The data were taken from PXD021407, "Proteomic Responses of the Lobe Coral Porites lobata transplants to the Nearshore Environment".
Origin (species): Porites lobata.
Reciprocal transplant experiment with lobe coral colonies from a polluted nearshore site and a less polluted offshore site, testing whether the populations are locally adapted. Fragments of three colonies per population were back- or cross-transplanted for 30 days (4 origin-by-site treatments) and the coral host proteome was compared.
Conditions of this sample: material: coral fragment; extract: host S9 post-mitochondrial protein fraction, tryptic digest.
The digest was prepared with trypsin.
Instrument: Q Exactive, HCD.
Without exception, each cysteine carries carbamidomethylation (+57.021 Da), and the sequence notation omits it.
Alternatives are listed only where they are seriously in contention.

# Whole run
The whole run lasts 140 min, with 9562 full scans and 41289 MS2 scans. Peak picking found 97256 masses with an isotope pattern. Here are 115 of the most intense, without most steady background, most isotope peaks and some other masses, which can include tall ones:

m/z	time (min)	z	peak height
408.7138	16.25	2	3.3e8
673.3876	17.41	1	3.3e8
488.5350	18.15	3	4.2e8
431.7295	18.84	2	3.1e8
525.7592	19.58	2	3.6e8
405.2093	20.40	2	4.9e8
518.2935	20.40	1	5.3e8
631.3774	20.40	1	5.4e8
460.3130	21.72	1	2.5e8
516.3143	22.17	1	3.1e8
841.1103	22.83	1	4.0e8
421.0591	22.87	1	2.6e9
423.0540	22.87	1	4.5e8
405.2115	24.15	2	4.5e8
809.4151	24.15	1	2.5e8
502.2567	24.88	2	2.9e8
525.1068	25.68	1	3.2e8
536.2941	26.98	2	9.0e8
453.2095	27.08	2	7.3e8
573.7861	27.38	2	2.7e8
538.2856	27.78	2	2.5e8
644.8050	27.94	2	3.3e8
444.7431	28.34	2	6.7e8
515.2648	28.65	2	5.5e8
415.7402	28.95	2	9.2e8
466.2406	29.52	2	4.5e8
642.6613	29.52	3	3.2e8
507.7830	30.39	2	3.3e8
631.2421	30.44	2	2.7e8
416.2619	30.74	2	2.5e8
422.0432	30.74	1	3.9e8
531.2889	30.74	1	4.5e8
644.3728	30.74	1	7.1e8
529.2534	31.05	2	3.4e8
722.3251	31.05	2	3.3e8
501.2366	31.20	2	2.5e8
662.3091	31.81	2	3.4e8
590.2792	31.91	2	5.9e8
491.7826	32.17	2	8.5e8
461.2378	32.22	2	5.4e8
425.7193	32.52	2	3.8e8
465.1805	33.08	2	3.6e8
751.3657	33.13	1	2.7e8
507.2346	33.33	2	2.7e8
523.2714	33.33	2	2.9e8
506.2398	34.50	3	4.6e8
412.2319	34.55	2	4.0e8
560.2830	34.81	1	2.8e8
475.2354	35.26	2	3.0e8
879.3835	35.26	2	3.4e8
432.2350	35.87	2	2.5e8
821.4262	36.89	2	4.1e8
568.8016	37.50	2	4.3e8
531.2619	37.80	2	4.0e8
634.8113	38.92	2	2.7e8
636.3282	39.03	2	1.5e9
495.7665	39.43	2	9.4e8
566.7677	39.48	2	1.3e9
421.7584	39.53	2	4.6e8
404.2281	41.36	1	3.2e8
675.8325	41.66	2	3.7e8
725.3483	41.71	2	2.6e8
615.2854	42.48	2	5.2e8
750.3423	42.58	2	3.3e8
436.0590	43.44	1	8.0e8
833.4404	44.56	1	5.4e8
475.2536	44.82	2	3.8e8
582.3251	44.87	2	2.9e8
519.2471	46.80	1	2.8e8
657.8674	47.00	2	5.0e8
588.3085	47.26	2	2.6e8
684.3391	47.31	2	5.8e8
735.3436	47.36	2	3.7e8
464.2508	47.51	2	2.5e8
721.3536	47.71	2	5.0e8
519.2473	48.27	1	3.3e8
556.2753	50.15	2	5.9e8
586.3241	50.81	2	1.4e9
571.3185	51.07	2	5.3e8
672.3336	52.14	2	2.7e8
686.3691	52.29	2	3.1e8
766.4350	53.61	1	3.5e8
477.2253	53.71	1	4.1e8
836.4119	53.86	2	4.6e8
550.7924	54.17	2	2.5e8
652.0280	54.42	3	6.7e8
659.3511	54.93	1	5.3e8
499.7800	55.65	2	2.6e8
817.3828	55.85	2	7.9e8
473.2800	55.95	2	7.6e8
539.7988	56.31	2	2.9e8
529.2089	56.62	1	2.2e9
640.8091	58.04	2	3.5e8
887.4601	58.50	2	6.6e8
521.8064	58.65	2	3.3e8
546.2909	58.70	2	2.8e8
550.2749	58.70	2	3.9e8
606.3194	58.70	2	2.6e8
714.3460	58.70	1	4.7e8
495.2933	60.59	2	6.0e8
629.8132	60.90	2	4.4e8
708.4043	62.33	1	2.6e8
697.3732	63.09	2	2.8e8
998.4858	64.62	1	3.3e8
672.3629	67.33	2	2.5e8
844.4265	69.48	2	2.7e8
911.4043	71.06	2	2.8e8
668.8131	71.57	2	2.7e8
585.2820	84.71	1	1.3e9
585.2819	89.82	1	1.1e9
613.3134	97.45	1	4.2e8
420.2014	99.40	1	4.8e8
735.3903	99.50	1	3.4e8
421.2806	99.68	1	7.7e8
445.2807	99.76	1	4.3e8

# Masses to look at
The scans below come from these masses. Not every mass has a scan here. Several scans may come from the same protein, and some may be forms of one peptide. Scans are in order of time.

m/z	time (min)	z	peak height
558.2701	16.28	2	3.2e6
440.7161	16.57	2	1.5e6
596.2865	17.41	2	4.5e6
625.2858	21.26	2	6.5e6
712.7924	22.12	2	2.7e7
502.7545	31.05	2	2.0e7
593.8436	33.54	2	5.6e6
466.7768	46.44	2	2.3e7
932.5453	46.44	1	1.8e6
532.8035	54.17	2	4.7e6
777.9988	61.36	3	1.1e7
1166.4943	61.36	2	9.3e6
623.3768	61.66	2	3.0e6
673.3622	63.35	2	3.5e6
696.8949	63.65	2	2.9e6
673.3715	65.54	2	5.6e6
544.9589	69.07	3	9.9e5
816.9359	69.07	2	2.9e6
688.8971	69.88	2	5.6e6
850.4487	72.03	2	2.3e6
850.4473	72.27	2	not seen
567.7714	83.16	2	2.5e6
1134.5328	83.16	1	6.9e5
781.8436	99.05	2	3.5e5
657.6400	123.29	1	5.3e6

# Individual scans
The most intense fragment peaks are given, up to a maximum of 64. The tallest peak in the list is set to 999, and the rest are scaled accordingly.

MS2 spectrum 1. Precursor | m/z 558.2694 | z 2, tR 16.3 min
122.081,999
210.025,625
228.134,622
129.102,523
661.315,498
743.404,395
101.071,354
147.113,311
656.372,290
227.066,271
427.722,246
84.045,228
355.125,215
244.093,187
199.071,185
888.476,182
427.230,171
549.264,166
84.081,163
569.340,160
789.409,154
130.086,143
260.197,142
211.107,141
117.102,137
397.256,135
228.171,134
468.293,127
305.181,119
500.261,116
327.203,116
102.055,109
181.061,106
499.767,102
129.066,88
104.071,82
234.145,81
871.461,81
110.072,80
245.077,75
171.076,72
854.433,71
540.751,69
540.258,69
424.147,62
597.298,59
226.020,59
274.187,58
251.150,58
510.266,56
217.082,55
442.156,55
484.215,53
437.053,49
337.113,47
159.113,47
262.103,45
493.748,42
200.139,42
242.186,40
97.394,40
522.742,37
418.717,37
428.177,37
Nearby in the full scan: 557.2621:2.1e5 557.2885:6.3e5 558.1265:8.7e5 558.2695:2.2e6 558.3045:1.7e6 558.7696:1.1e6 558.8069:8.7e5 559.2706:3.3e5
What each peak is: 147.113 y(1) | 260.197 y(2) | 397.256 y(3) | 468.293 y(4) | 569.340 y(5) | 656.372 y(6) | 743.404 y(7) | 871.461 y(8) | 493.748 y(9)++ | 245.077 b(2) | 129.102 y(1)-H2O | 130.086 y(1)-NH3 | 242.186 y(2)-H2O | 854.433 y(8)-NH3 | 427.230 y(8)-H2O++ | 427.722 y(8)-NH3++ | 227.066 b(2)-H2O | 355.125 b(3)-H2O | 442.156 b(4)-H2O | 102.055 a(1) | 217.082 a(2) | 549.264 precursor-H2O++ | 84.045 E-H2O immonium | 84.081 K-NH3 immonium | 101.071 Q immonium | 110.072 H immonium
Top hit: EDQSSTAHLK, 99%
Probably co-isolated: VQVKPSGDASK/2 at m/z 558.31, with 228.134 b(2) | 234.145 y(2) | 305.181 y(3) | 327.203 b(3) | 661.315 y(7) | 789.409 y(8) | 888.476 y(9)

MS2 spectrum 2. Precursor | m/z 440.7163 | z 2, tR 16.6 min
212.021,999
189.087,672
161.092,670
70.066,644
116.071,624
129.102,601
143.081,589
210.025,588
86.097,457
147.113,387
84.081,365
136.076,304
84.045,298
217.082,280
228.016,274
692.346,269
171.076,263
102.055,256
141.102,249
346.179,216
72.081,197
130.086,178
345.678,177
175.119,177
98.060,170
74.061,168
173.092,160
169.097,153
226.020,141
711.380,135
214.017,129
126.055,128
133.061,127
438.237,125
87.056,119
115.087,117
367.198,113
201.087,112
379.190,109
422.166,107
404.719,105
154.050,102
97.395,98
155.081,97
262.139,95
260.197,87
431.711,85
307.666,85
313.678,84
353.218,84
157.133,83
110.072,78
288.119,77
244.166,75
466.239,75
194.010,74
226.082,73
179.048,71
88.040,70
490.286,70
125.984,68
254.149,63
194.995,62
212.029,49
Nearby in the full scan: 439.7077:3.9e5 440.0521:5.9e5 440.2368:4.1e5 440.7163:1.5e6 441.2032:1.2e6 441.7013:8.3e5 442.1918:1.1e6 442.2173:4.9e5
What each peak is: 147.113 y(1) | 260.197 y(2) | 490.286 y(4) | 692.346 y(6) | 189.087 b(2) | 129.102 y(1)-H2O | 130.086 y(1)-NH3 | 171.076 b(2)-H2O | 161.092 a(2) | 431.711 precursor-H2O++ | 74.061 T immonium | 84.045 E-H2O immonium | 84.081 K-NH3 immonium | 86.097 L/I immonium | 88.040 D immonium | 102.055 E immonium
Top hit: STSDETLK, 70%

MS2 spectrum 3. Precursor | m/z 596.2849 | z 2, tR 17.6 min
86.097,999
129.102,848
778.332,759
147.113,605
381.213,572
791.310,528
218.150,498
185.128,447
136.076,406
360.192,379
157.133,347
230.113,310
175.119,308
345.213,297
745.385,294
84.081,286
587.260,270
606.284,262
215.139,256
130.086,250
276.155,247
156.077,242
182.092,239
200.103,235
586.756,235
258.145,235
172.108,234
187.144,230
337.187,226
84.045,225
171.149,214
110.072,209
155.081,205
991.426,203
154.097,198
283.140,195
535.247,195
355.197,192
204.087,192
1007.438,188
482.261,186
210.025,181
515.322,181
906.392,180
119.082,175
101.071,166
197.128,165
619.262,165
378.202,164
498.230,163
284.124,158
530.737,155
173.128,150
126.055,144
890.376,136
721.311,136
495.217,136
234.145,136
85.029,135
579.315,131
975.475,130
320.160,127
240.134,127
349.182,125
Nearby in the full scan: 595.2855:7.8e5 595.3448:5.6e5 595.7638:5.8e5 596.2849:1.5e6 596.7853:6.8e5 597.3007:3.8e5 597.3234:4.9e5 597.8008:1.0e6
What each peak is: 175.119 y(1) | 349.182 y(3) | 535.247 y(5) | 606.284 y(6) | 721.311 y(7) | 778.332 y(8) | 906.392 y(9) | 1007.438 y(10) | 185.128 b(2) | 495.217 y(10)-H2O++ | 530.737 y(11)-H2O++ | 157.133 a(2) | 84.045 E-H2O immonium | 86.097 L/I immonium | 101.071 Q immonium
Top hit: IATQGDAGESSR, 99%

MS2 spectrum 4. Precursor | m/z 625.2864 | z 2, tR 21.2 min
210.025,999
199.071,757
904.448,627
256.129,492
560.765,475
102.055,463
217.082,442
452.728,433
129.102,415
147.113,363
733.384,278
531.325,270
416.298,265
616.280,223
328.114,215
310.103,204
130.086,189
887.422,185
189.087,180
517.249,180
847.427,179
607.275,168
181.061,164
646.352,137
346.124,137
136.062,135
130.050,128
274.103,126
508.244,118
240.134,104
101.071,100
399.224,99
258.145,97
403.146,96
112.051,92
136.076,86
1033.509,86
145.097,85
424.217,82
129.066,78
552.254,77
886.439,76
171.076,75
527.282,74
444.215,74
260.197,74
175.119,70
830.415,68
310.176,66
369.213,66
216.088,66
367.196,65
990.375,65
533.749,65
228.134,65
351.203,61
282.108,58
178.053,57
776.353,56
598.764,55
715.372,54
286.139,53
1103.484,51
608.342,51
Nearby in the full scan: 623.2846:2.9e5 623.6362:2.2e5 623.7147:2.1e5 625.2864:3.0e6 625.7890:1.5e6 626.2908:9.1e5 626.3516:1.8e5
What each peak is: 147.113 y(1) | 260.197 y(2) | 416.298 y(3) | 531.325 y(4) | 646.352 y(5) | 733.384 y(6) | 367.196 y(6)++ | 847.427 y(7) | 424.217 y(7)++ | 904.448 y(8) | 452.728 y(8)++ | 517.249 y(9)++ | 560.765 y(10)++ | 130.050 b(1) | 217.082 b(2) | 346.124 b(3) | 403.146 b(4) | 990.375 b(9) | 129.102 y(1)-H2O | 130.086 y(1)-NH3 | 715.372 y(6)-H2O | 886.439 y(8)-H2O | 887.422 y(8)-NH3 | 444.215 y(8)-NH3++ | 508.244 y(9)-H2O++ | 552.254 y(10)-NH3++ | 199.071 b(2)-H2O | 328.114 b(3)-H2O | 102.055 a(1) | 189.087 a(2) | 616.280 precursor-H2O++ | 274.103 int SEG
Top hit: [+42.0106]-SSEGNSDDRLK, 99%

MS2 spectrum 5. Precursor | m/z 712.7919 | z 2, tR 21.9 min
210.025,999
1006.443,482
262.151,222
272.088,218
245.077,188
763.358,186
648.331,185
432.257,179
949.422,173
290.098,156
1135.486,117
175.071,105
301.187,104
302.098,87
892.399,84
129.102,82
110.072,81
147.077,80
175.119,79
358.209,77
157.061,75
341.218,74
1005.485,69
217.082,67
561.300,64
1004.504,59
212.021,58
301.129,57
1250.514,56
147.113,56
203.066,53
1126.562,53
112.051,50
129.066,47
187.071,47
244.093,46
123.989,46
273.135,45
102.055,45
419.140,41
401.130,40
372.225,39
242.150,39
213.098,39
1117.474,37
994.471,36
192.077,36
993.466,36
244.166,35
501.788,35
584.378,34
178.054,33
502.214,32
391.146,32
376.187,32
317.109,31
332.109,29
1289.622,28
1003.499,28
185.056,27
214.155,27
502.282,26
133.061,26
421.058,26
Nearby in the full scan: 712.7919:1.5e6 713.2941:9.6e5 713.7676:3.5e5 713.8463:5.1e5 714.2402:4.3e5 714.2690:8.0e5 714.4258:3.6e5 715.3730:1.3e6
What each peak is: 175.119 y(1) | 262.151 y(2) | 432.257 y(4) | 561.300 y(5) | 648.331 y(6) | 763.358 y(7) | 892.399 y(8) | 949.422 y(9) | 1006.443 y(10) | 1135.486 y(11) | 1250.514 y(12) | 175.071 b(2) | 290.098 b(3) | 419.140 b(4) | 358.209 y(3)-NH3 | 1117.474 y(11)-H2O | 157.061 b(2)-H2O | 272.088 b(3)-H2O | 401.130 b(4)-H2O | 147.077 a(2) | 391.146 a(4) | 185.056 int SD-H2O | 187.071 int EG | 203.066 int SD | 217.082 int SE | 244.093 int EGG | 245.077 int DE | 302.098 int DEG | 332.109 int SDE | 102.055 E immonium
Top hit: SSDEGGEDSEGISR, 99%

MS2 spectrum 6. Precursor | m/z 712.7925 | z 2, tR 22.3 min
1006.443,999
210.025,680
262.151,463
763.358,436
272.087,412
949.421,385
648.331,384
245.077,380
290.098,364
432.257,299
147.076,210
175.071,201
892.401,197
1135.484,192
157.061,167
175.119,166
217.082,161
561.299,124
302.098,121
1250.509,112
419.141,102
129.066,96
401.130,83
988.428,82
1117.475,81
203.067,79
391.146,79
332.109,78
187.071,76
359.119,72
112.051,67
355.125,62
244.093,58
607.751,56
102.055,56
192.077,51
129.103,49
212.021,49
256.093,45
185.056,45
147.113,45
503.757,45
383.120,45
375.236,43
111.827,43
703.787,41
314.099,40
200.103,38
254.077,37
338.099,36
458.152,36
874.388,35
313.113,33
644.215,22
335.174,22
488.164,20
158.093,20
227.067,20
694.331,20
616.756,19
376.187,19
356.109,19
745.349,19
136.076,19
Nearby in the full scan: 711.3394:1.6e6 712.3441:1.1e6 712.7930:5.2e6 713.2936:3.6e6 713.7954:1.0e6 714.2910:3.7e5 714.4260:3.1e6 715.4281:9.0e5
Same precursor as scan 5 and at about the same time. Shared peaks include scan 5's y(5), y(6), y(7), y(8), y(9), y(10), y(11) and y(12).
What each peak is: 175.119 y(1) | 262.151 y(2) | 375.236 y(3) | 432.257 y(4) | 561.299 y(5) | 648.331 y(6) | 763.358 y(7) | 892.401 y(8) | 949.421 y(9) | 1006.443 y(10) | 1135.484 y(11) | 1250.509 y(12) | 175.071 b(2) | 290.098 b(3) | 419.141 b(4) | 158.093 y(1)-NH3 | 745.349 y(7)-H2O | 874.388 y(8)-H2O | 988.428 y(10)-H2O | 1117.475 y(11)-H2O | 616.756 y(12)-H2O++ | 157.061 b(2)-H2O | 272.087 b(3)-H2O | 401.130 b(4)-H2O | 458.152 b(5)-H2O | 644.215 b(7)-H2O | 147.076 a(2) | 391.146 a(4) | 703.787 precursor-H2O++ | 185.056 int SD-H2O | 187.071 int EG | 203.067 int SD | 217.082 int SE | 227.067 int DE-H2O | 244.093 int EGG | 245.077 int DE | 302.098 int DEG | 314.099 int SDE-H2O | 332.109 int SDE | 359.119 int DEGG | 102.055 E immonium
Top hit: SSDEGGEDSEGISR, 99%

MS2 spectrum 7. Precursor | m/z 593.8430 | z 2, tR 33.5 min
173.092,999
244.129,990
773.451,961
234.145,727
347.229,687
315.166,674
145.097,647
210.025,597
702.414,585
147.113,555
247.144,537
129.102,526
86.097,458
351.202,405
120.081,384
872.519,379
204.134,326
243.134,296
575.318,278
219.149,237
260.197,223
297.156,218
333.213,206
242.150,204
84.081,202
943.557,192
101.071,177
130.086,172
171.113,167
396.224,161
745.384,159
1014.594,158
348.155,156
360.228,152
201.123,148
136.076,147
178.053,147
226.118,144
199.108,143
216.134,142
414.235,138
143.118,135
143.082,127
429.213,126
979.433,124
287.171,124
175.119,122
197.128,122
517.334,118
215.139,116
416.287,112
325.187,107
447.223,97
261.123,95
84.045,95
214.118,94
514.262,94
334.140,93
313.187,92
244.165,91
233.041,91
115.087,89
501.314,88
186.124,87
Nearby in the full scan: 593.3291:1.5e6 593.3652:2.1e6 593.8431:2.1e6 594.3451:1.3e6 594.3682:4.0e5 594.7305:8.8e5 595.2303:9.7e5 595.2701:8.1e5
What each peak is: 147.113 y(1) | 260.197 y(2) | 416.287 y(4) | 517.334 y(5) | 702.414 y(7) | 773.451 y(8) | 872.519 y(9) | 943.557 y(10) | 1014.594 y(11) | 173.092 b(2) | 244.129 b(3) | 315.166 b(4) | 414.235 b(5) | 129.102 y(1)-H2O | 130.086 y(1)-NH3 | 226.118 b(3)-H2O | 297.156 b(4)-H2O | 396.224 b(5)-H2O | 145.097 a(2) | 216.134 a(3) | 287.171 a(4) | 115.087 int AA-CO | 143.082 int AA | 143.118 int AV-CO | 171.113 int AV | 214.118 int AAA | 242.150 int AAV | 313.187 int AAAV | 84.045 Q-NH3 immonium | 84.081 K-NH3 immonium | 86.097 L/I immonium | 101.071 Q immonium
Top hit: TAAAVAGQTGVIK, 99%

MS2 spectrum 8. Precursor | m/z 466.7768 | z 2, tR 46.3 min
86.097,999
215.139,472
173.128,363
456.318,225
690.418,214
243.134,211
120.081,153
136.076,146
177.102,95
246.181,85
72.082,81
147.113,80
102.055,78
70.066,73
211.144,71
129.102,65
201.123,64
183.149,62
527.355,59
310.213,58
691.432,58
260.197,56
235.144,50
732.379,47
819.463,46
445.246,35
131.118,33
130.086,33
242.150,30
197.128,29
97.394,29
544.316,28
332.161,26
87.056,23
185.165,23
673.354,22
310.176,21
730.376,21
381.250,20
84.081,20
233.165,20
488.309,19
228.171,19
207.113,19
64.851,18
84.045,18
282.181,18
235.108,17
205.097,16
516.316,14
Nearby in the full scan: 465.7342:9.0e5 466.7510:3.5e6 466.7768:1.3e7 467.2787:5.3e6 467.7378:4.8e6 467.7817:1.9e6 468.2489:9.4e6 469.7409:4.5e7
What each peak is: 147.113 y(1) | 246.181 y(2) | 456.318 y(4) | 527.355 y(5) | 690.418 y(6) | 819.463 y(7) | 243.134 b(2) | 129.102 y(1)-H2O | 130.086 y(1)-NH3 | 228.171 y(2)-H2O | 215.139 a(2) | 183.149 int PI-CO | 207.113 int YA-CO | 211.144 int PI | 235.108 int YA | 282.181 int API | 310.213 int PIV | 332.161 int YAP | 381.250 int APIV | 445.246 int YAPI | 70.066 P immonium | 72.082 V immonium | 84.045 E-H2O immonium | 84.081 K-NH3 immonium | 86.097 L/I immonium | 102.055 E immonium | 136.076 Y immonium
Top hit: LEYAPIVK, 99%

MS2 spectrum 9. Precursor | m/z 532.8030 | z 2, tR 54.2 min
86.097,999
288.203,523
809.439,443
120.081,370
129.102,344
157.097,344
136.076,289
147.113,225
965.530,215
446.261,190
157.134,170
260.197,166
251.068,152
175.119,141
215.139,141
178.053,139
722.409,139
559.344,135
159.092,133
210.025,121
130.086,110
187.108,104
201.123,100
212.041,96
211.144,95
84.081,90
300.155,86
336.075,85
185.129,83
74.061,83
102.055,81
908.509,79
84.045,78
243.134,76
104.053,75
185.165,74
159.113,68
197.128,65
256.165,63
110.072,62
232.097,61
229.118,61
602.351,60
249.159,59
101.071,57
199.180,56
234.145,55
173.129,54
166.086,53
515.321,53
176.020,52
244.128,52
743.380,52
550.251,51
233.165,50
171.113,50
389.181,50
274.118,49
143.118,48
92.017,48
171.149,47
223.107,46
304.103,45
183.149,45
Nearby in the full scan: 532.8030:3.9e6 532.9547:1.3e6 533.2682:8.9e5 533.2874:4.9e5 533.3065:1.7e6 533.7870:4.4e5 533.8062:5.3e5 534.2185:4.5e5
What each peak is: 147.113 y(1) | 260.197 y(2) | 446.261 y(4) | 559.344 y(5) | 722.409 y(6) | 809.439 y(7) | 908.509 y(8) | 965.530 y(9) | 157.097 b(2) | 256.165 b(3) | 130.086 y(1)-NH3 | 129.102 a(2) | 143.118 int LG-CO | 159.113 int VS-CO | 171.113 int LG | 187.108 int VS | 215.139 int EI-CO | 243.134 int EI | 244.128 int GVS | 300.155 int LGE | 84.045 E-H2O immonium | 84.081 K-NH3 immonium | 86.097 L/I immonium | 102.055 E immonium | 136.076 Y immonium
Top hit: VGVSYLGEIK, 99%

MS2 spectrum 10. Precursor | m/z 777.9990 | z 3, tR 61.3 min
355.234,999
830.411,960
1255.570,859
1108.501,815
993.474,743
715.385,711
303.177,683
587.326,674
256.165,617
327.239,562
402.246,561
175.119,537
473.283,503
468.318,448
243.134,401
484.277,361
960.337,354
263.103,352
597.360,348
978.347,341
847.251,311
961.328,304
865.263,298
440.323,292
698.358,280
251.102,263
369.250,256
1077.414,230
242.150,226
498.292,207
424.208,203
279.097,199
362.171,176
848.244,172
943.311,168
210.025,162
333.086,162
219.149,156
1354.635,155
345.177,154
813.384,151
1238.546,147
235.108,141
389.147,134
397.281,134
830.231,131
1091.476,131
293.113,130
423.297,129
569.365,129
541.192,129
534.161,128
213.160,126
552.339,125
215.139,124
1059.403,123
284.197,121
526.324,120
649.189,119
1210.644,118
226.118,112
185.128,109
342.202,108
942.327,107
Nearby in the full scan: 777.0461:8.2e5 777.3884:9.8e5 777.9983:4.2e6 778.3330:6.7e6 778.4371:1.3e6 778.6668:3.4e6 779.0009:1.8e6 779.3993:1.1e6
What each peak is: 175.119 y(1) | 303.177 y(2) | 402.246 y(3) | 473.283 y(4) | 587.326 y(5) | 715.385 y(6) | 830.411 y(7) | 993.474 y(8) | 1108.501 y(9) | 1255.570 y(10) | 1354.635 y(11) | 333.086 b(3) | 534.161 b(5) | 649.189 b(6) | 865.263 b(8) | 978.347 b(9) | 1077.414 b(10) | 698.358 y(6)-NH3 | 813.384 y(7)-NH3 | 1091.476 y(9)-NH3 | 1238.546 y(10)-NH3 | 847.251 b(8)-H2O | 848.244 b(8)-NH3 | 960.337 b(9)-H2O | 961.328 b(9)-NH3 | 1059.403 b(10)-H2O | 213.160 int LV | 215.139 int TL | 235.108 int FD-CO | 251.102 int DY-CO | 263.103 int FD | 279.097 int DY | 362.171 int VFD | 541.192 int FDYD
Top hit: DGCNSDDTLVFDYDQNAVQR, 99%

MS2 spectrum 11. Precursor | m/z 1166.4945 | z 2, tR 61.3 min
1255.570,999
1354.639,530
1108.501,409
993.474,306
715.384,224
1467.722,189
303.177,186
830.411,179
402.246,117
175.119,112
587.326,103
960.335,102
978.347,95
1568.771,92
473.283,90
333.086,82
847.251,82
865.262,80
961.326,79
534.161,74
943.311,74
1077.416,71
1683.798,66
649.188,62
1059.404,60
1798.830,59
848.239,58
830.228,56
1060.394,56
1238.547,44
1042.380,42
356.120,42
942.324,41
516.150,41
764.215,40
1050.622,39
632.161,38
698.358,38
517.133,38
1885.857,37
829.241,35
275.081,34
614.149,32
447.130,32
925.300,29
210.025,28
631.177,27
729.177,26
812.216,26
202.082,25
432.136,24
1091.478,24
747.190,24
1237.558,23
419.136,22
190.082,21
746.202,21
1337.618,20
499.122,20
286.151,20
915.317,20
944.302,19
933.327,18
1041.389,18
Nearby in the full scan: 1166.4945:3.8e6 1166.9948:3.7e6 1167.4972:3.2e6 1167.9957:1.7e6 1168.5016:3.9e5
The same neutral mass as scan 10, in a different charge state and at about the same time. Recurring here: that scan's y(4), y(5), y(6), y(7), y(8), y(9), y(10) and y(11).
What each peak is: 175.119 y(1) | 303.177 y(2) | 402.246 y(3) | 473.283 y(4) | 587.326 y(5) | 715.384 y(6) | 830.411 y(7) | 993.474 y(8) | 1108.501 y(9) | 1255.570 y(10) | 1354.639 y(11) | 1467.722 y(12) | 1568.771 y(13) | 1683.798 y(14) | 1798.830 y(15) | 1885.857 y(16) | 333.086 b(3) | 447.130 b(4) | 534.161 b(5) | 649.188 b(6) | 764.215 b(7) | 865.262 b(8) | 978.347 b(9) | 1077.416 b(10) | 286.151 y(2)-NH3 | 698.358 y(6)-NH3 | 1091.478 y(9)-NH3 | 1237.558 y(10)-H2O | 1238.547 y(10)-NH3 | 1337.618 y(11)-NH3 | 516.150 b(5)-H2O | 517.133 b(5)-NH3 | 631.177 b(6)-H2O | 632.161 b(6)-NH3 | 746.202 b(7)-H2O | 747.190 b(7)-NH3 | 847.251 b(8)-H2O | 848.239 b(8)-NH3 | 960.335 b(9)-H2O | 961.326 b(9)-NH3 | 1059.404 b(10)-H2O | 1060.394 b(10)-NH3 | 419.136 a(4) | 202.082 int NS | 275.081 int CN | 432.136 int NSDD
Top hit: DGCNSDDTLVFDYDQNAVQR, 99%

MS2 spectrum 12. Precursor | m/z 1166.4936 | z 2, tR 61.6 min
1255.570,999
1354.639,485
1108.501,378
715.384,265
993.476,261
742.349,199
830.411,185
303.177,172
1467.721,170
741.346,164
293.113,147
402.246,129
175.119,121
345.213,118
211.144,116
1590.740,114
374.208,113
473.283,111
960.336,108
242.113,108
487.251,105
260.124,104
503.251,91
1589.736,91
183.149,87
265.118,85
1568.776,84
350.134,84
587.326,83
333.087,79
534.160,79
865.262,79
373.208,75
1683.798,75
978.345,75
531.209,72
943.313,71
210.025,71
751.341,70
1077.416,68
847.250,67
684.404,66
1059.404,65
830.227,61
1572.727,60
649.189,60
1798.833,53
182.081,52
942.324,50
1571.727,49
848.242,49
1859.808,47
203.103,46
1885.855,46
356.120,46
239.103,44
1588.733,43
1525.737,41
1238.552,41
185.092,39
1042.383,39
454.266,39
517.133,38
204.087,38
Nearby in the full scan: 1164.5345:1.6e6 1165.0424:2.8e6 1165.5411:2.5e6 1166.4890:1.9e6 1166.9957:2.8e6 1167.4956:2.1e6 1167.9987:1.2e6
Same precursor as scan 11 and at about the same time. The peaks in common include that scan's y(9), y(10), y(11), y(12), y(13), y(14), y(15) and y(16).
What each peak is: 175.119 y(1) | 303.177 y(2) | 402.246 y(3) | 473.283 y(4) | 587.326 y(5) | 715.384 y(6) | 830.411 y(7) | 993.476 y(8) | 1108.501 y(9) | 1255.570 y(10) | 1354.639 y(11) | 1467.721 y(12) | 1568.776 y(13) | 1683.798 y(14) | 1798.833 y(15) | 1885.855 y(16) | 333.087 b(3) | 534.160 b(5) | 649.189 b(6) | 865.262 b(8) | 978.345 b(9) | 1077.416 b(10) | 1238.552 y(10)-NH3 | 517.133 b(5)-NH3 | 847.250 b(8)-H2O | 848.242 b(8)-NH3 | 960.336 b(9)-H2O | 1059.404 b(10)-H2O
Top hit: DGCNSDDTLVFDYDQNAVQR, 99%

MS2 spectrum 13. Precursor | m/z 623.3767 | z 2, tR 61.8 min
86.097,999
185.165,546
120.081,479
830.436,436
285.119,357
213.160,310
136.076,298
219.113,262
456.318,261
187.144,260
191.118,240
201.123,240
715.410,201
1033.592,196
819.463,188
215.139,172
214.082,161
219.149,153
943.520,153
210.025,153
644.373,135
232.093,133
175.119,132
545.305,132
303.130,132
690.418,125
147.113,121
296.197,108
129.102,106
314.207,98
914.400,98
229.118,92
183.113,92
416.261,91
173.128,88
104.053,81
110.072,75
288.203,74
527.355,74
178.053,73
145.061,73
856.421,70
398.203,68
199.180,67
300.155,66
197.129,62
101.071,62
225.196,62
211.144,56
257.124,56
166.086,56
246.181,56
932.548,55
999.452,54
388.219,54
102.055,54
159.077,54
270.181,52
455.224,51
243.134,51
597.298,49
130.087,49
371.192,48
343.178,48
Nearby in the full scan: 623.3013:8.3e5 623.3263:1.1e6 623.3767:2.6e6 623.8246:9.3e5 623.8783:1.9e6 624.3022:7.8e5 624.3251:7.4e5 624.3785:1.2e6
Against scan 8, the neutral mass is about 313.20 Da heavier. The peaks in common include scan 8's y(1), y(2), y(4), y(5), y(6) and y(7).
What each peak is: 147.113 y(1) | 246.181 y(2) | 456.318 y(4) | 527.355 y(5) | 690.418 y(6) | 819.463 y(7) | 932.548 y(8) | 1033.592 y(9) | 213.160 b(2) | 314.207 b(3) | 129.102 y(1)-H2O | 130.087 y(1)-NH3 | 296.197 b(3)-H2O | 185.165 a(2) | 86.097 L/I immonium | 102.055 E immonium | 136.076 Y immonium
Top hit: IVTLEYAPIVK, 99%

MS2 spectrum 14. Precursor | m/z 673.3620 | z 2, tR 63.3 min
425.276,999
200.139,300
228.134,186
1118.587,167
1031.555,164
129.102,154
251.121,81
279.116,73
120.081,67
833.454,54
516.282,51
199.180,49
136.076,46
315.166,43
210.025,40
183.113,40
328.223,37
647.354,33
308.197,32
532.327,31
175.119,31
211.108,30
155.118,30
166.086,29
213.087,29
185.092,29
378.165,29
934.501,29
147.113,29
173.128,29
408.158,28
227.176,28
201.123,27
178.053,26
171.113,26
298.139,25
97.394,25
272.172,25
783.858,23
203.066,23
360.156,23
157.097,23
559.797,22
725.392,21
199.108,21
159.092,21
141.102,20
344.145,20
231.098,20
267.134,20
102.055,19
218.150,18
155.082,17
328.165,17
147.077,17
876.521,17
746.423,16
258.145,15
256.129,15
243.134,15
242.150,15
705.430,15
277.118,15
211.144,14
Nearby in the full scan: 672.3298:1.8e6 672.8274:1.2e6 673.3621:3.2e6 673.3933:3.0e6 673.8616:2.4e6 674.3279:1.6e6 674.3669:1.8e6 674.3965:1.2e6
What each peak is: 175.119 y(1) | 532.327 y(4) | 647.354 y(5) | 746.423 y(6) | 833.454 y(7) | 934.501 y(8) | 1031.555 y(9) | 516.282 y(9)++ | 1118.587 y(10) | 559.797 y(10)++ | 228.134 b(2) | 315.166 b(3) | 211.108 b(2)-NH3 | 298.139 b(3)-NH3 | 200.139 a(2)
Top hit: NISPTSVDLIMR, 99%

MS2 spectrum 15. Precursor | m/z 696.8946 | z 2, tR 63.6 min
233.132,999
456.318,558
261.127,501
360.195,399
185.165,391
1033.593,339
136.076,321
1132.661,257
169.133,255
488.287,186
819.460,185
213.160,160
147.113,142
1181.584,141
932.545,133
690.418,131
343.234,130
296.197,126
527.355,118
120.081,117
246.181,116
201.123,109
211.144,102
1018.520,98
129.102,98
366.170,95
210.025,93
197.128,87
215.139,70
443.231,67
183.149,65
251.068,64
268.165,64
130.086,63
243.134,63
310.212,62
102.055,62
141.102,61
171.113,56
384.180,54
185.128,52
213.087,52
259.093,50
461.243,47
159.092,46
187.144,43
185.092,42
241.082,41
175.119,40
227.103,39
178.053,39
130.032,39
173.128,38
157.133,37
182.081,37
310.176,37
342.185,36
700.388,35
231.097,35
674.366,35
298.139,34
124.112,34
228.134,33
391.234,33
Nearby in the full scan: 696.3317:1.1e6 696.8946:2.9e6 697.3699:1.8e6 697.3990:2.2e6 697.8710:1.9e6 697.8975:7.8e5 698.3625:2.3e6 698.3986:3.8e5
Compared with scan 13, the neutral mass is about 147.04 Da heavier. Shared peaks include scan 13's y(1), y(2), y(4), y(5), y(6), y(7), y(8) and y(9). Moved by the same mass: that scan's b(2) to 360.195 (b(3) here), b(3) to 461.243 (b(4) here).
What each peak is: 147.113 y(1) | 246.181 y(2) | 456.318 y(4) | 527.355 y(5) | 690.418 y(6) | 819.460 y(7) | 932.545 y(8) | 1033.593 y(9) | 1132.661 y(10) | 261.127 b(2) | 360.195 b(3) | 461.243 b(4) | 129.102 y(1)-H2O | 130.086 y(1)-NH3 | 197.128 b(2)-CH4SO | 296.197 b(3)-CH4SO | 342.185 b(3)-H2O | 443.231 b(4)-H2O | 233.132 a(2) | 173.128 int VT-CO | 183.149 int PI-CO | 185.165 int IV-CO | 187.144 int TL-CO | 201.123 int VT | 211.144 int PI | 213.160 int IV | 215.139 int TL | 243.134 int LE | 310.212 int PIV | 102.055 E immonium | 136.076 Y immonium
Top hit: M[+15.9949]IVTLEYAPIVK, 99%

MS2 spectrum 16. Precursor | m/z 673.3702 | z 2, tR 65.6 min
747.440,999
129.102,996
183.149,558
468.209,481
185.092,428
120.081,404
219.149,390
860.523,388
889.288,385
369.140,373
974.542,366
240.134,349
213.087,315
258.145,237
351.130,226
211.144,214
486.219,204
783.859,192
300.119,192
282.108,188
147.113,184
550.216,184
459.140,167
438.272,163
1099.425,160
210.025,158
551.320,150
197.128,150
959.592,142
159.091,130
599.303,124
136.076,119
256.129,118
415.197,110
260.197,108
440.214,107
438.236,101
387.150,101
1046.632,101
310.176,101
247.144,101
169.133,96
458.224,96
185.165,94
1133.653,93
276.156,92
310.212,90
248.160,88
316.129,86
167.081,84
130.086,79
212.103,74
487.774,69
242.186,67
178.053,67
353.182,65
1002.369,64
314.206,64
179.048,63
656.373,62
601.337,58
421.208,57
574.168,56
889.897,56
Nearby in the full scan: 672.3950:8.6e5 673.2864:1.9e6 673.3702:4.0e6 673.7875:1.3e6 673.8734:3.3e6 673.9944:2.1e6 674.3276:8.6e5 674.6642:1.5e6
What each peak is: 147.113 y(1) | 310.176 y(2) | 438.236 y(3) | 551.320 y(4) | 747.440 y(6) | 860.523 y(7) | 959.592 y(8) | 1046.632 y(9) | 1133.653 y(10) | 213.087 b(2) | 300.119 b(3) | 387.150 b(4) | 486.219 b(5) | 599.303 b(6) | 129.102 y(1)-H2O | 130.086 y(1)-NH3 | 421.208 y(3)-NH3 | 282.108 b(3)-H2O | 369.140 b(4)-H2O | 468.209 b(5)-H2O | 185.092 a(2) | 458.224 a(5) | 310.212 int VIP | 438.272 int PVLQ | 601.337 int PVLQY | 136.076 Y immonium
Top hit: DPSSVIPVLQYK, 99%

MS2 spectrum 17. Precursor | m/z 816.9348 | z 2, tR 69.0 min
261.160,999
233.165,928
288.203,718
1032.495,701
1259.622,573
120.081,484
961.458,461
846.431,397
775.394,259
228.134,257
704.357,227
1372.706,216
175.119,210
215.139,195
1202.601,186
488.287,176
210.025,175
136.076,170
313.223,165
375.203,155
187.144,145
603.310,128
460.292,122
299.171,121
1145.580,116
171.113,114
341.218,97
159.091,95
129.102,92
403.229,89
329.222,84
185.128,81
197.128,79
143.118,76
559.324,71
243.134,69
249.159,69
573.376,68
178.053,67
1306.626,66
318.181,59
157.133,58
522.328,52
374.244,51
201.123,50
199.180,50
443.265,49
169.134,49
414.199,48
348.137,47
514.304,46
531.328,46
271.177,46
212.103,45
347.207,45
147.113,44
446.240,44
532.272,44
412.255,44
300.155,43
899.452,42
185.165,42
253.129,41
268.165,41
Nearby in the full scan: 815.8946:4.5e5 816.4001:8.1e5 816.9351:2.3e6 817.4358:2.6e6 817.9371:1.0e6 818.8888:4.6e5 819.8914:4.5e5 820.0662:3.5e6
What each peak is: 175.119 y(1) | 288.203 y(2) | 403.229 y(3) | 532.272 y(4) | 603.310 y(5) | 704.357 y(6) | 775.394 y(7) | 846.431 y(8) | 961.458 y(9) | 1032.495 y(10) | 1145.580 y(11) | 1202.601 y(12) | 1259.622 y(13) | 1372.706 y(14) | 261.160 b(2) | 374.244 b(3) | 488.287 b(5) | 271.177 y(2)-NH3 | 233.165 a(2) | 460.292 a(5) | 143.118 int IG-CO | 157.133 int LA-CO | 171.113 int IG | 185.128 int LA | 228.134 int IGG | 299.171 int GGLA | 300.155 int LAD | 318.181 int FIG | 341.218 int IGGL | 375.203 int FIGG | 120.081 F immonium
Top hit: IFIGGLADAATAEDIR, 99%

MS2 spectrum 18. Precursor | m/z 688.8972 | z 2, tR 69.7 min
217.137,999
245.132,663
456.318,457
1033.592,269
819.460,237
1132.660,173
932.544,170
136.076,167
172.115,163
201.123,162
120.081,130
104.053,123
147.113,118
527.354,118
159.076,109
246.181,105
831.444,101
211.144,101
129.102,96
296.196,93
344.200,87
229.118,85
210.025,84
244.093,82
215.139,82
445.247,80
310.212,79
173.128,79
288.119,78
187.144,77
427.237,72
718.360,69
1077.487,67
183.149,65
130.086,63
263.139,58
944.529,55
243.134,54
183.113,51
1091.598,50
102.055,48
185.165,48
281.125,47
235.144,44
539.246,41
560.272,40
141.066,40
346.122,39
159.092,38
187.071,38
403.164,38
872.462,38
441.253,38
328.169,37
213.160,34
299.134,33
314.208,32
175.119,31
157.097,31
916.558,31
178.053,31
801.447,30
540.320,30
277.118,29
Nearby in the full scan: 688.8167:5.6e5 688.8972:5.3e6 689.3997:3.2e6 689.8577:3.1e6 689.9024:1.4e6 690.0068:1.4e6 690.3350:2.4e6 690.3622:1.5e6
Compared with scan 15, this peptide measures about 15.99 Da lighter. Shared peaks include that scan's y(1), y(2), y(4), y(5), y(7), y(8), y(9) and y(10). Shifted by that mass: that scan's b(2) to 245.132, b(3) to 344.200, b(4) to 445.247.
What each peak is: 147.113 y(1) | 246.181 y(2) | 456.318 y(4) | 527.354 y(5) | 819.460 y(7) | 932.544 y(8) | 1033.592 y(9) | 1132.660 y(10) | 245.132 b(2) | 344.200 b(3) | 445.247 b(4) | 129.102 y(1)-H2O | 130.086 y(1)-NH3 | 801.447 y(7)-H2O | 427.237 b(4)-H2O | 540.320 b(5)-H2O | 217.137 a(2) | 173.128 int VT-CO | 183.113 int VT-H2O | 183.149 int PI-CO | 185.165 int IV-CO | 187.144 int TL-CO | 201.123 int VT | 211.144 int PI | 213.160 int IV | 215.139 int TL | 243.134 int LE | 296.196 int IVT-H2O | 310.212 int PIV | 314.208 int IVT | 102.055 E immonium | 104.053 M immonium | 136.076 Y immonium
Top hit: MIVTLEYAPIVK, 99%
Probably co-isolated: TGEFLIDEDVLK/2 at m/z 689.86, with 159.076 b(2) | 288.119 b(3) | 718.360 y(6) | 831.444 y(7) | 944.529 y(8) | 1091.598 y(9)

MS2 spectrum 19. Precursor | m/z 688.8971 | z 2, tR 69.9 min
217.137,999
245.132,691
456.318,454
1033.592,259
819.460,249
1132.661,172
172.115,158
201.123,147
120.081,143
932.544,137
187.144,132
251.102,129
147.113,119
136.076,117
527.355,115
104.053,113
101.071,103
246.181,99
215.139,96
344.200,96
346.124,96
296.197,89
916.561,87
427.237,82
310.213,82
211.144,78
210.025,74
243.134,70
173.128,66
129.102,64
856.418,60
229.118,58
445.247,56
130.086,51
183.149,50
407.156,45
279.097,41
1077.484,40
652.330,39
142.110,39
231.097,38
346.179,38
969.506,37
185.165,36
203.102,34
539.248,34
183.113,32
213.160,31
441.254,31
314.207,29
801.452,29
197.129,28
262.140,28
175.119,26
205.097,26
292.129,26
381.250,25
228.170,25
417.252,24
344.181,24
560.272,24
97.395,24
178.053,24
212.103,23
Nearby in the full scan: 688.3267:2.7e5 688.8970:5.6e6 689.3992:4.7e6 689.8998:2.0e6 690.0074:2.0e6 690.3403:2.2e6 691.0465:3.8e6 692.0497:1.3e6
The same precursor as scan 18 and at about the same time. The peaks in common include scan 18's y(1), y(2), y(4), y(5), y(7), y(8), y(9) and y(10).
What each peak is: 147.113 y(1) | 246.181 y(2) | 456.318 y(4) | 527.355 y(5) | 819.460 y(7) | 932.544 y(8) | 1033.592 y(9) | 1132.661 y(10) | 245.132 b(2) | 344.200 b(3) | 445.247 b(4) | 129.102 y(1)-H2O | 130.086 y(1)-NH3 | 228.170 y(2)-H2O | 801.452 y(7)-H2O | 427.237 b(4)-H2O | 217.137 a(2) | 417.252 a(4) | 173.128 int VT-CO | 183.113 int VT-H2O | 183.149 int PI-CO | 185.165 int IV-CO | 187.144 int TL-CO | 197.129 int TL-H2O | 201.123 int VT | 211.144 int PI | 213.160 int IV | 215.139 int TL | 243.134 int LE | 296.197 int IVT-H2O | 310.213 int PIV | 314.207 int IVT | 344.181 int TLE | 381.250 int APIV | 104.053 M immonium | 136.076 Y immonium
Top hit: MIVTLEYAPIVK, 99%
Probably co-isolated: DYQLGFGSFVDK/2 at m/z 688.33, with 262.140 y(2) | 279.097 b(2) | 407.156 b(3) | 652.330 y(6) | 856.418 y(8) | 969.506 y(9)

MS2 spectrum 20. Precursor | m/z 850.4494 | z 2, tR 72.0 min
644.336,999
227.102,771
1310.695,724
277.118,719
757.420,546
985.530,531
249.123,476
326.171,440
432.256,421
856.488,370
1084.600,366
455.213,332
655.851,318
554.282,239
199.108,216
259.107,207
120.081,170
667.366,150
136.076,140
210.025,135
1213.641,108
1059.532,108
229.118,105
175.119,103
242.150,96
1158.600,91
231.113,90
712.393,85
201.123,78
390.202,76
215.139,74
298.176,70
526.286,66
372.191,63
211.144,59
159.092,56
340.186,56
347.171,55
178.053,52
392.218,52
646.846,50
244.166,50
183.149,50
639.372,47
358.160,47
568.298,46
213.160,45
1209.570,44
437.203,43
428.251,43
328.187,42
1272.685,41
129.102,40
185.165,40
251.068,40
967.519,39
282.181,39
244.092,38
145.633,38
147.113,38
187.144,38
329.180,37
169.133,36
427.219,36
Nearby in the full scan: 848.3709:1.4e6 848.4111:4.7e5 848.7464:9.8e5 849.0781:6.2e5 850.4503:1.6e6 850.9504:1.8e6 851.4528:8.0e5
What each peak is: 175.119 y(1) | 432.256 y(4) | 644.336 y(6) | 757.420 y(7) | 856.488 y(8) | 985.530 y(9) | 1084.600 y(10) | 1213.641 y(11) | 1310.695 y(12) | 655.851 y(12)++ | 712.393 y(13)++ | 277.118 b(2) | 390.202 b(3) | 967.519 y(9)-H2O | 646.846 y(12)-H2O++ | 259.107 b(2)-H2O | 372.191 b(3)-H2O | 249.123 a(2) | 183.149 int LP-CO | 185.165 int VL-CO | 199.108 int PE-CO | 201.123 int TV | 211.144 int LP | 213.160 int VL | 227.102 int PE | 229.118 int EV | 326.171 int PEV | 328.187 int VEV | 340.186 int LPE | 358.160 int EVE | 455.213 int PEVE | 554.282 int PEVEV | 667.366 int PEVEVL | 120.081 F immonium
Top hit: EFLPEVEVLPDGTVR, 99%

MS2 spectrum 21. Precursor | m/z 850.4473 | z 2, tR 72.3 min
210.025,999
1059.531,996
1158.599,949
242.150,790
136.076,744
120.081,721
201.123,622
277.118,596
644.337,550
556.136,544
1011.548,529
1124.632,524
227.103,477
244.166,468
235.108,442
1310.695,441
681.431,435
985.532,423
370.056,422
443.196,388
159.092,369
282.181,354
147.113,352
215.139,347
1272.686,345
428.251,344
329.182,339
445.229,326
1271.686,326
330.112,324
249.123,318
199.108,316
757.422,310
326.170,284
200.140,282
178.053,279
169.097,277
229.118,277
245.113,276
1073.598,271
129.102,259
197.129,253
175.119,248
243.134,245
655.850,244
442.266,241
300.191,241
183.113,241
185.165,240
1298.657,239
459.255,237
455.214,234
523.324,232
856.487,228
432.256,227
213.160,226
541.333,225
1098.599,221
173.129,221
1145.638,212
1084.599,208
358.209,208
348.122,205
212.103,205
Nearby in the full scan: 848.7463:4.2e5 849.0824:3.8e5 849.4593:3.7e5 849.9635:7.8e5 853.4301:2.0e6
Same precursor as scan 20 and at about the same time. Shared peaks include that scan's y(4), y(6), y(7), y(8), y(9), y(10), y(12) and y(12)++.
What each peak is: 175.119 y(1) | 432.256 y(4) | 644.337 y(6) | 757.422 y(7) | 856.487 y(8) | 985.532 y(9) | 1084.599 y(10) | 1310.695 y(12) | 655.850 y(12)++ | 277.118 b(2) | 358.209 y(3)-NH3 | 249.123 a(2) | 120.081 F immonium
Top hit: EFLPEVEVLPDGTVR, 99%

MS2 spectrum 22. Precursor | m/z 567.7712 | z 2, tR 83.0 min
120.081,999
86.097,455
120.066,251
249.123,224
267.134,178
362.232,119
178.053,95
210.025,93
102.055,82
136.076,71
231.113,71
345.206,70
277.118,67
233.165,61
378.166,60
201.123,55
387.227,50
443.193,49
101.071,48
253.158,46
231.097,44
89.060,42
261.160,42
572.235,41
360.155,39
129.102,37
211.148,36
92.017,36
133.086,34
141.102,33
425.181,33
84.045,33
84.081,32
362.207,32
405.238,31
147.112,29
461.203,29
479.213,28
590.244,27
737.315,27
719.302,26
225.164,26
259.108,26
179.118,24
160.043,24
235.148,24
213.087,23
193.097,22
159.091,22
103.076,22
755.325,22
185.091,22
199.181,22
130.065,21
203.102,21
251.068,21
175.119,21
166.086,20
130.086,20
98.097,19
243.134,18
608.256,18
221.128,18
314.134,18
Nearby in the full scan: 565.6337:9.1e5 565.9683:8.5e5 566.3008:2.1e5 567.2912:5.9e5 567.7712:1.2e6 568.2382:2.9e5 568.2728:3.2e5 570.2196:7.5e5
What each peak is: 120.066 y(1) | 267.134 y(2) | 277.118 b(2) | 378.166 b(3) | 479.213 b(4) | 608.256 b(5) | 755.325 b(6) | 362.207 y(3)-H2O | 259.108 b(2)-H2O | 360.155 b(3)-H2O | 461.203 b(4)-H2O | 590.244 b(5)-H2O | 737.315 b(6)-H2O | 102.055 a(1) | 249.123 a(2) | 185.091 int TT-H2O | 203.102 int TT | 213.087 int TE-H2O | 231.097 int TE | 233.165 int FI-CO | 261.160 int FI | 84.045 E-H2O immonium | 86.097 L/I immonium | 120.081 F immonium
Top hit: EFTTEFIFT, 99%

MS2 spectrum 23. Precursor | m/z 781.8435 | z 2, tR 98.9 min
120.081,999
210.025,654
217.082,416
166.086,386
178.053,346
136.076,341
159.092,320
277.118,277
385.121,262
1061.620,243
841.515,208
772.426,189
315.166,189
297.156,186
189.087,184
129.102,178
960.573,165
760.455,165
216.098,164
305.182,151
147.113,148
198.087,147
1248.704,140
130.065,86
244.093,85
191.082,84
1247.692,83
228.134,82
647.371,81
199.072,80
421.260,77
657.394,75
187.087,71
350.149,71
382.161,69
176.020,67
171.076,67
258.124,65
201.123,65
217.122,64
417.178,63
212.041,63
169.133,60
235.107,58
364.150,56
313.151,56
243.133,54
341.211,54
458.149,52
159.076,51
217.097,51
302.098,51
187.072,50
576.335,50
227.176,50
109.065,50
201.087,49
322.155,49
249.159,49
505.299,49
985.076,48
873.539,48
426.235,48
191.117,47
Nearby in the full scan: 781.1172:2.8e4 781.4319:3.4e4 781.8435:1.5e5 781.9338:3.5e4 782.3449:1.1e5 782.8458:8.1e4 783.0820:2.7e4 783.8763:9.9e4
What each peak is: no ion series assigned
Top hit: unidentified

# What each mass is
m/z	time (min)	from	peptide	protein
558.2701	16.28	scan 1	EDQSSTAHLK	RRM domain-containing protein (A0ABN8NN88)
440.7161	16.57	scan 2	STSDETLK (uncertain)	RRM domain-containing protein (A0ABN8NN88), if the peptide is right
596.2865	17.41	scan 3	IATQGDAGESSR	Thioredoxin domain-containing protein 3 homolog (A0ABN8NQ81)
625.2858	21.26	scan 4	[+42.0106]-SSEGNSDDRLK	RRM domain-containing protein (A0ABN8NN88)
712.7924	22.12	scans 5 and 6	SSDEGGEDSEGISR	ZP domain-containing protein (A0ABN8PSH2)
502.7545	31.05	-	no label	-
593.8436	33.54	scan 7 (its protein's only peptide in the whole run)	TAAAVAGQTGVIK	FAD/NAD(P)-binding domain-containing protein (A0ABN8Q4T4) (rests on one peptide)
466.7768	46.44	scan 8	LEYAPIVK	ZP domain-containing protein (A0ABN8PSH2)
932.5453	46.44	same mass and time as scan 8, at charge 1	LEYAPIVK	ZP domain-containing protein (A0ABN8PSH2)
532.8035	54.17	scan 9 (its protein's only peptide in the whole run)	VGVSYLGEIK	Uncharacterized protein (A0ABN8RFH2) (rests on one peptide)
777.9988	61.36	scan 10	DGCNSDDTLVFDYDQNAVQR	ZP domain-containing protein (A0ABN8PSH2)
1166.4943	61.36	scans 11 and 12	DGCNSDDTLVFDYDQNAVQR	ZP domain-containing protein (A0ABN8PSH2)
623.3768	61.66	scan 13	IVTLEYAPIVK	ZP domain-containing protein (A0ABN8PSH2)
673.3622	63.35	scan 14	NISPTSVDLIMR	RRM domain-containing protein (A0ABN8NN88)
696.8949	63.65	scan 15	M[+15.9949]IVTLEYAPIVK	ZP domain-containing protein (A0ABN8PSH2)
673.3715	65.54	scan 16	DPSSVIPVLQYK	RRM domain-containing protein (A0ABN8NN88)
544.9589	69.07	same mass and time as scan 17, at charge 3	IFIGGLADAATAEDIR	RRM domain-containing protein (A0ABN8NN88)
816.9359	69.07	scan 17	IFIGGLADAATAEDIR	RRM domain-containing protein (A0ABN8NN88)
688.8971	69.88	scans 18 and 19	MIVTLEYAPIVK	ZP domain-containing protein (A0ABN8PSH2)
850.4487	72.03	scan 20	EFLPEVEVLPDGTVR	Thioredoxin domain-containing protein 3 homolog (A0ABN8NQ81)
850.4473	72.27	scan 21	EFLPEVEVLPDGTVR	Thioredoxin domain-containing protein 3 homolog (A0ABN8NQ81)
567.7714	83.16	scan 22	EFTTEFIFT	ZP domain-containing protein (A0ABN8PSH2)
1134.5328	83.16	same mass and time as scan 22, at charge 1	EFTTEFIFT	ZP domain-containing protein (A0ABN8PSH2)
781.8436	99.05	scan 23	no label	-
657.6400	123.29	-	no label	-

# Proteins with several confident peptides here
- Scans 1, 4, 14, 16 and 17: 5 peptides of RRM domain-containing protein (PLOB_00022960, A0ABN8NN88). These scans cover residues 2-12, 62-73, 95-104, 108-123 and 132-143 of its 357 residues. Scan 2 may belong here too.
- Scans 3, 20 and 21: 2 peptides of Thioredoxin domain-containing protein 3 homolog (PLOB_00022059, A0ABN8NQ81). These scans cover residues 589-603 and 694-705 of its 1128 residues.
- Scans 5, 6, 8, 10, 11, 12, 13, 15, 18, 19 and 22: 6 peptides of ZP domain-containing protein (PLOB_00047135, A0ABN8PSH2). These scans cover residues 143-154, 210-232 and 331-350 of its 475 residues.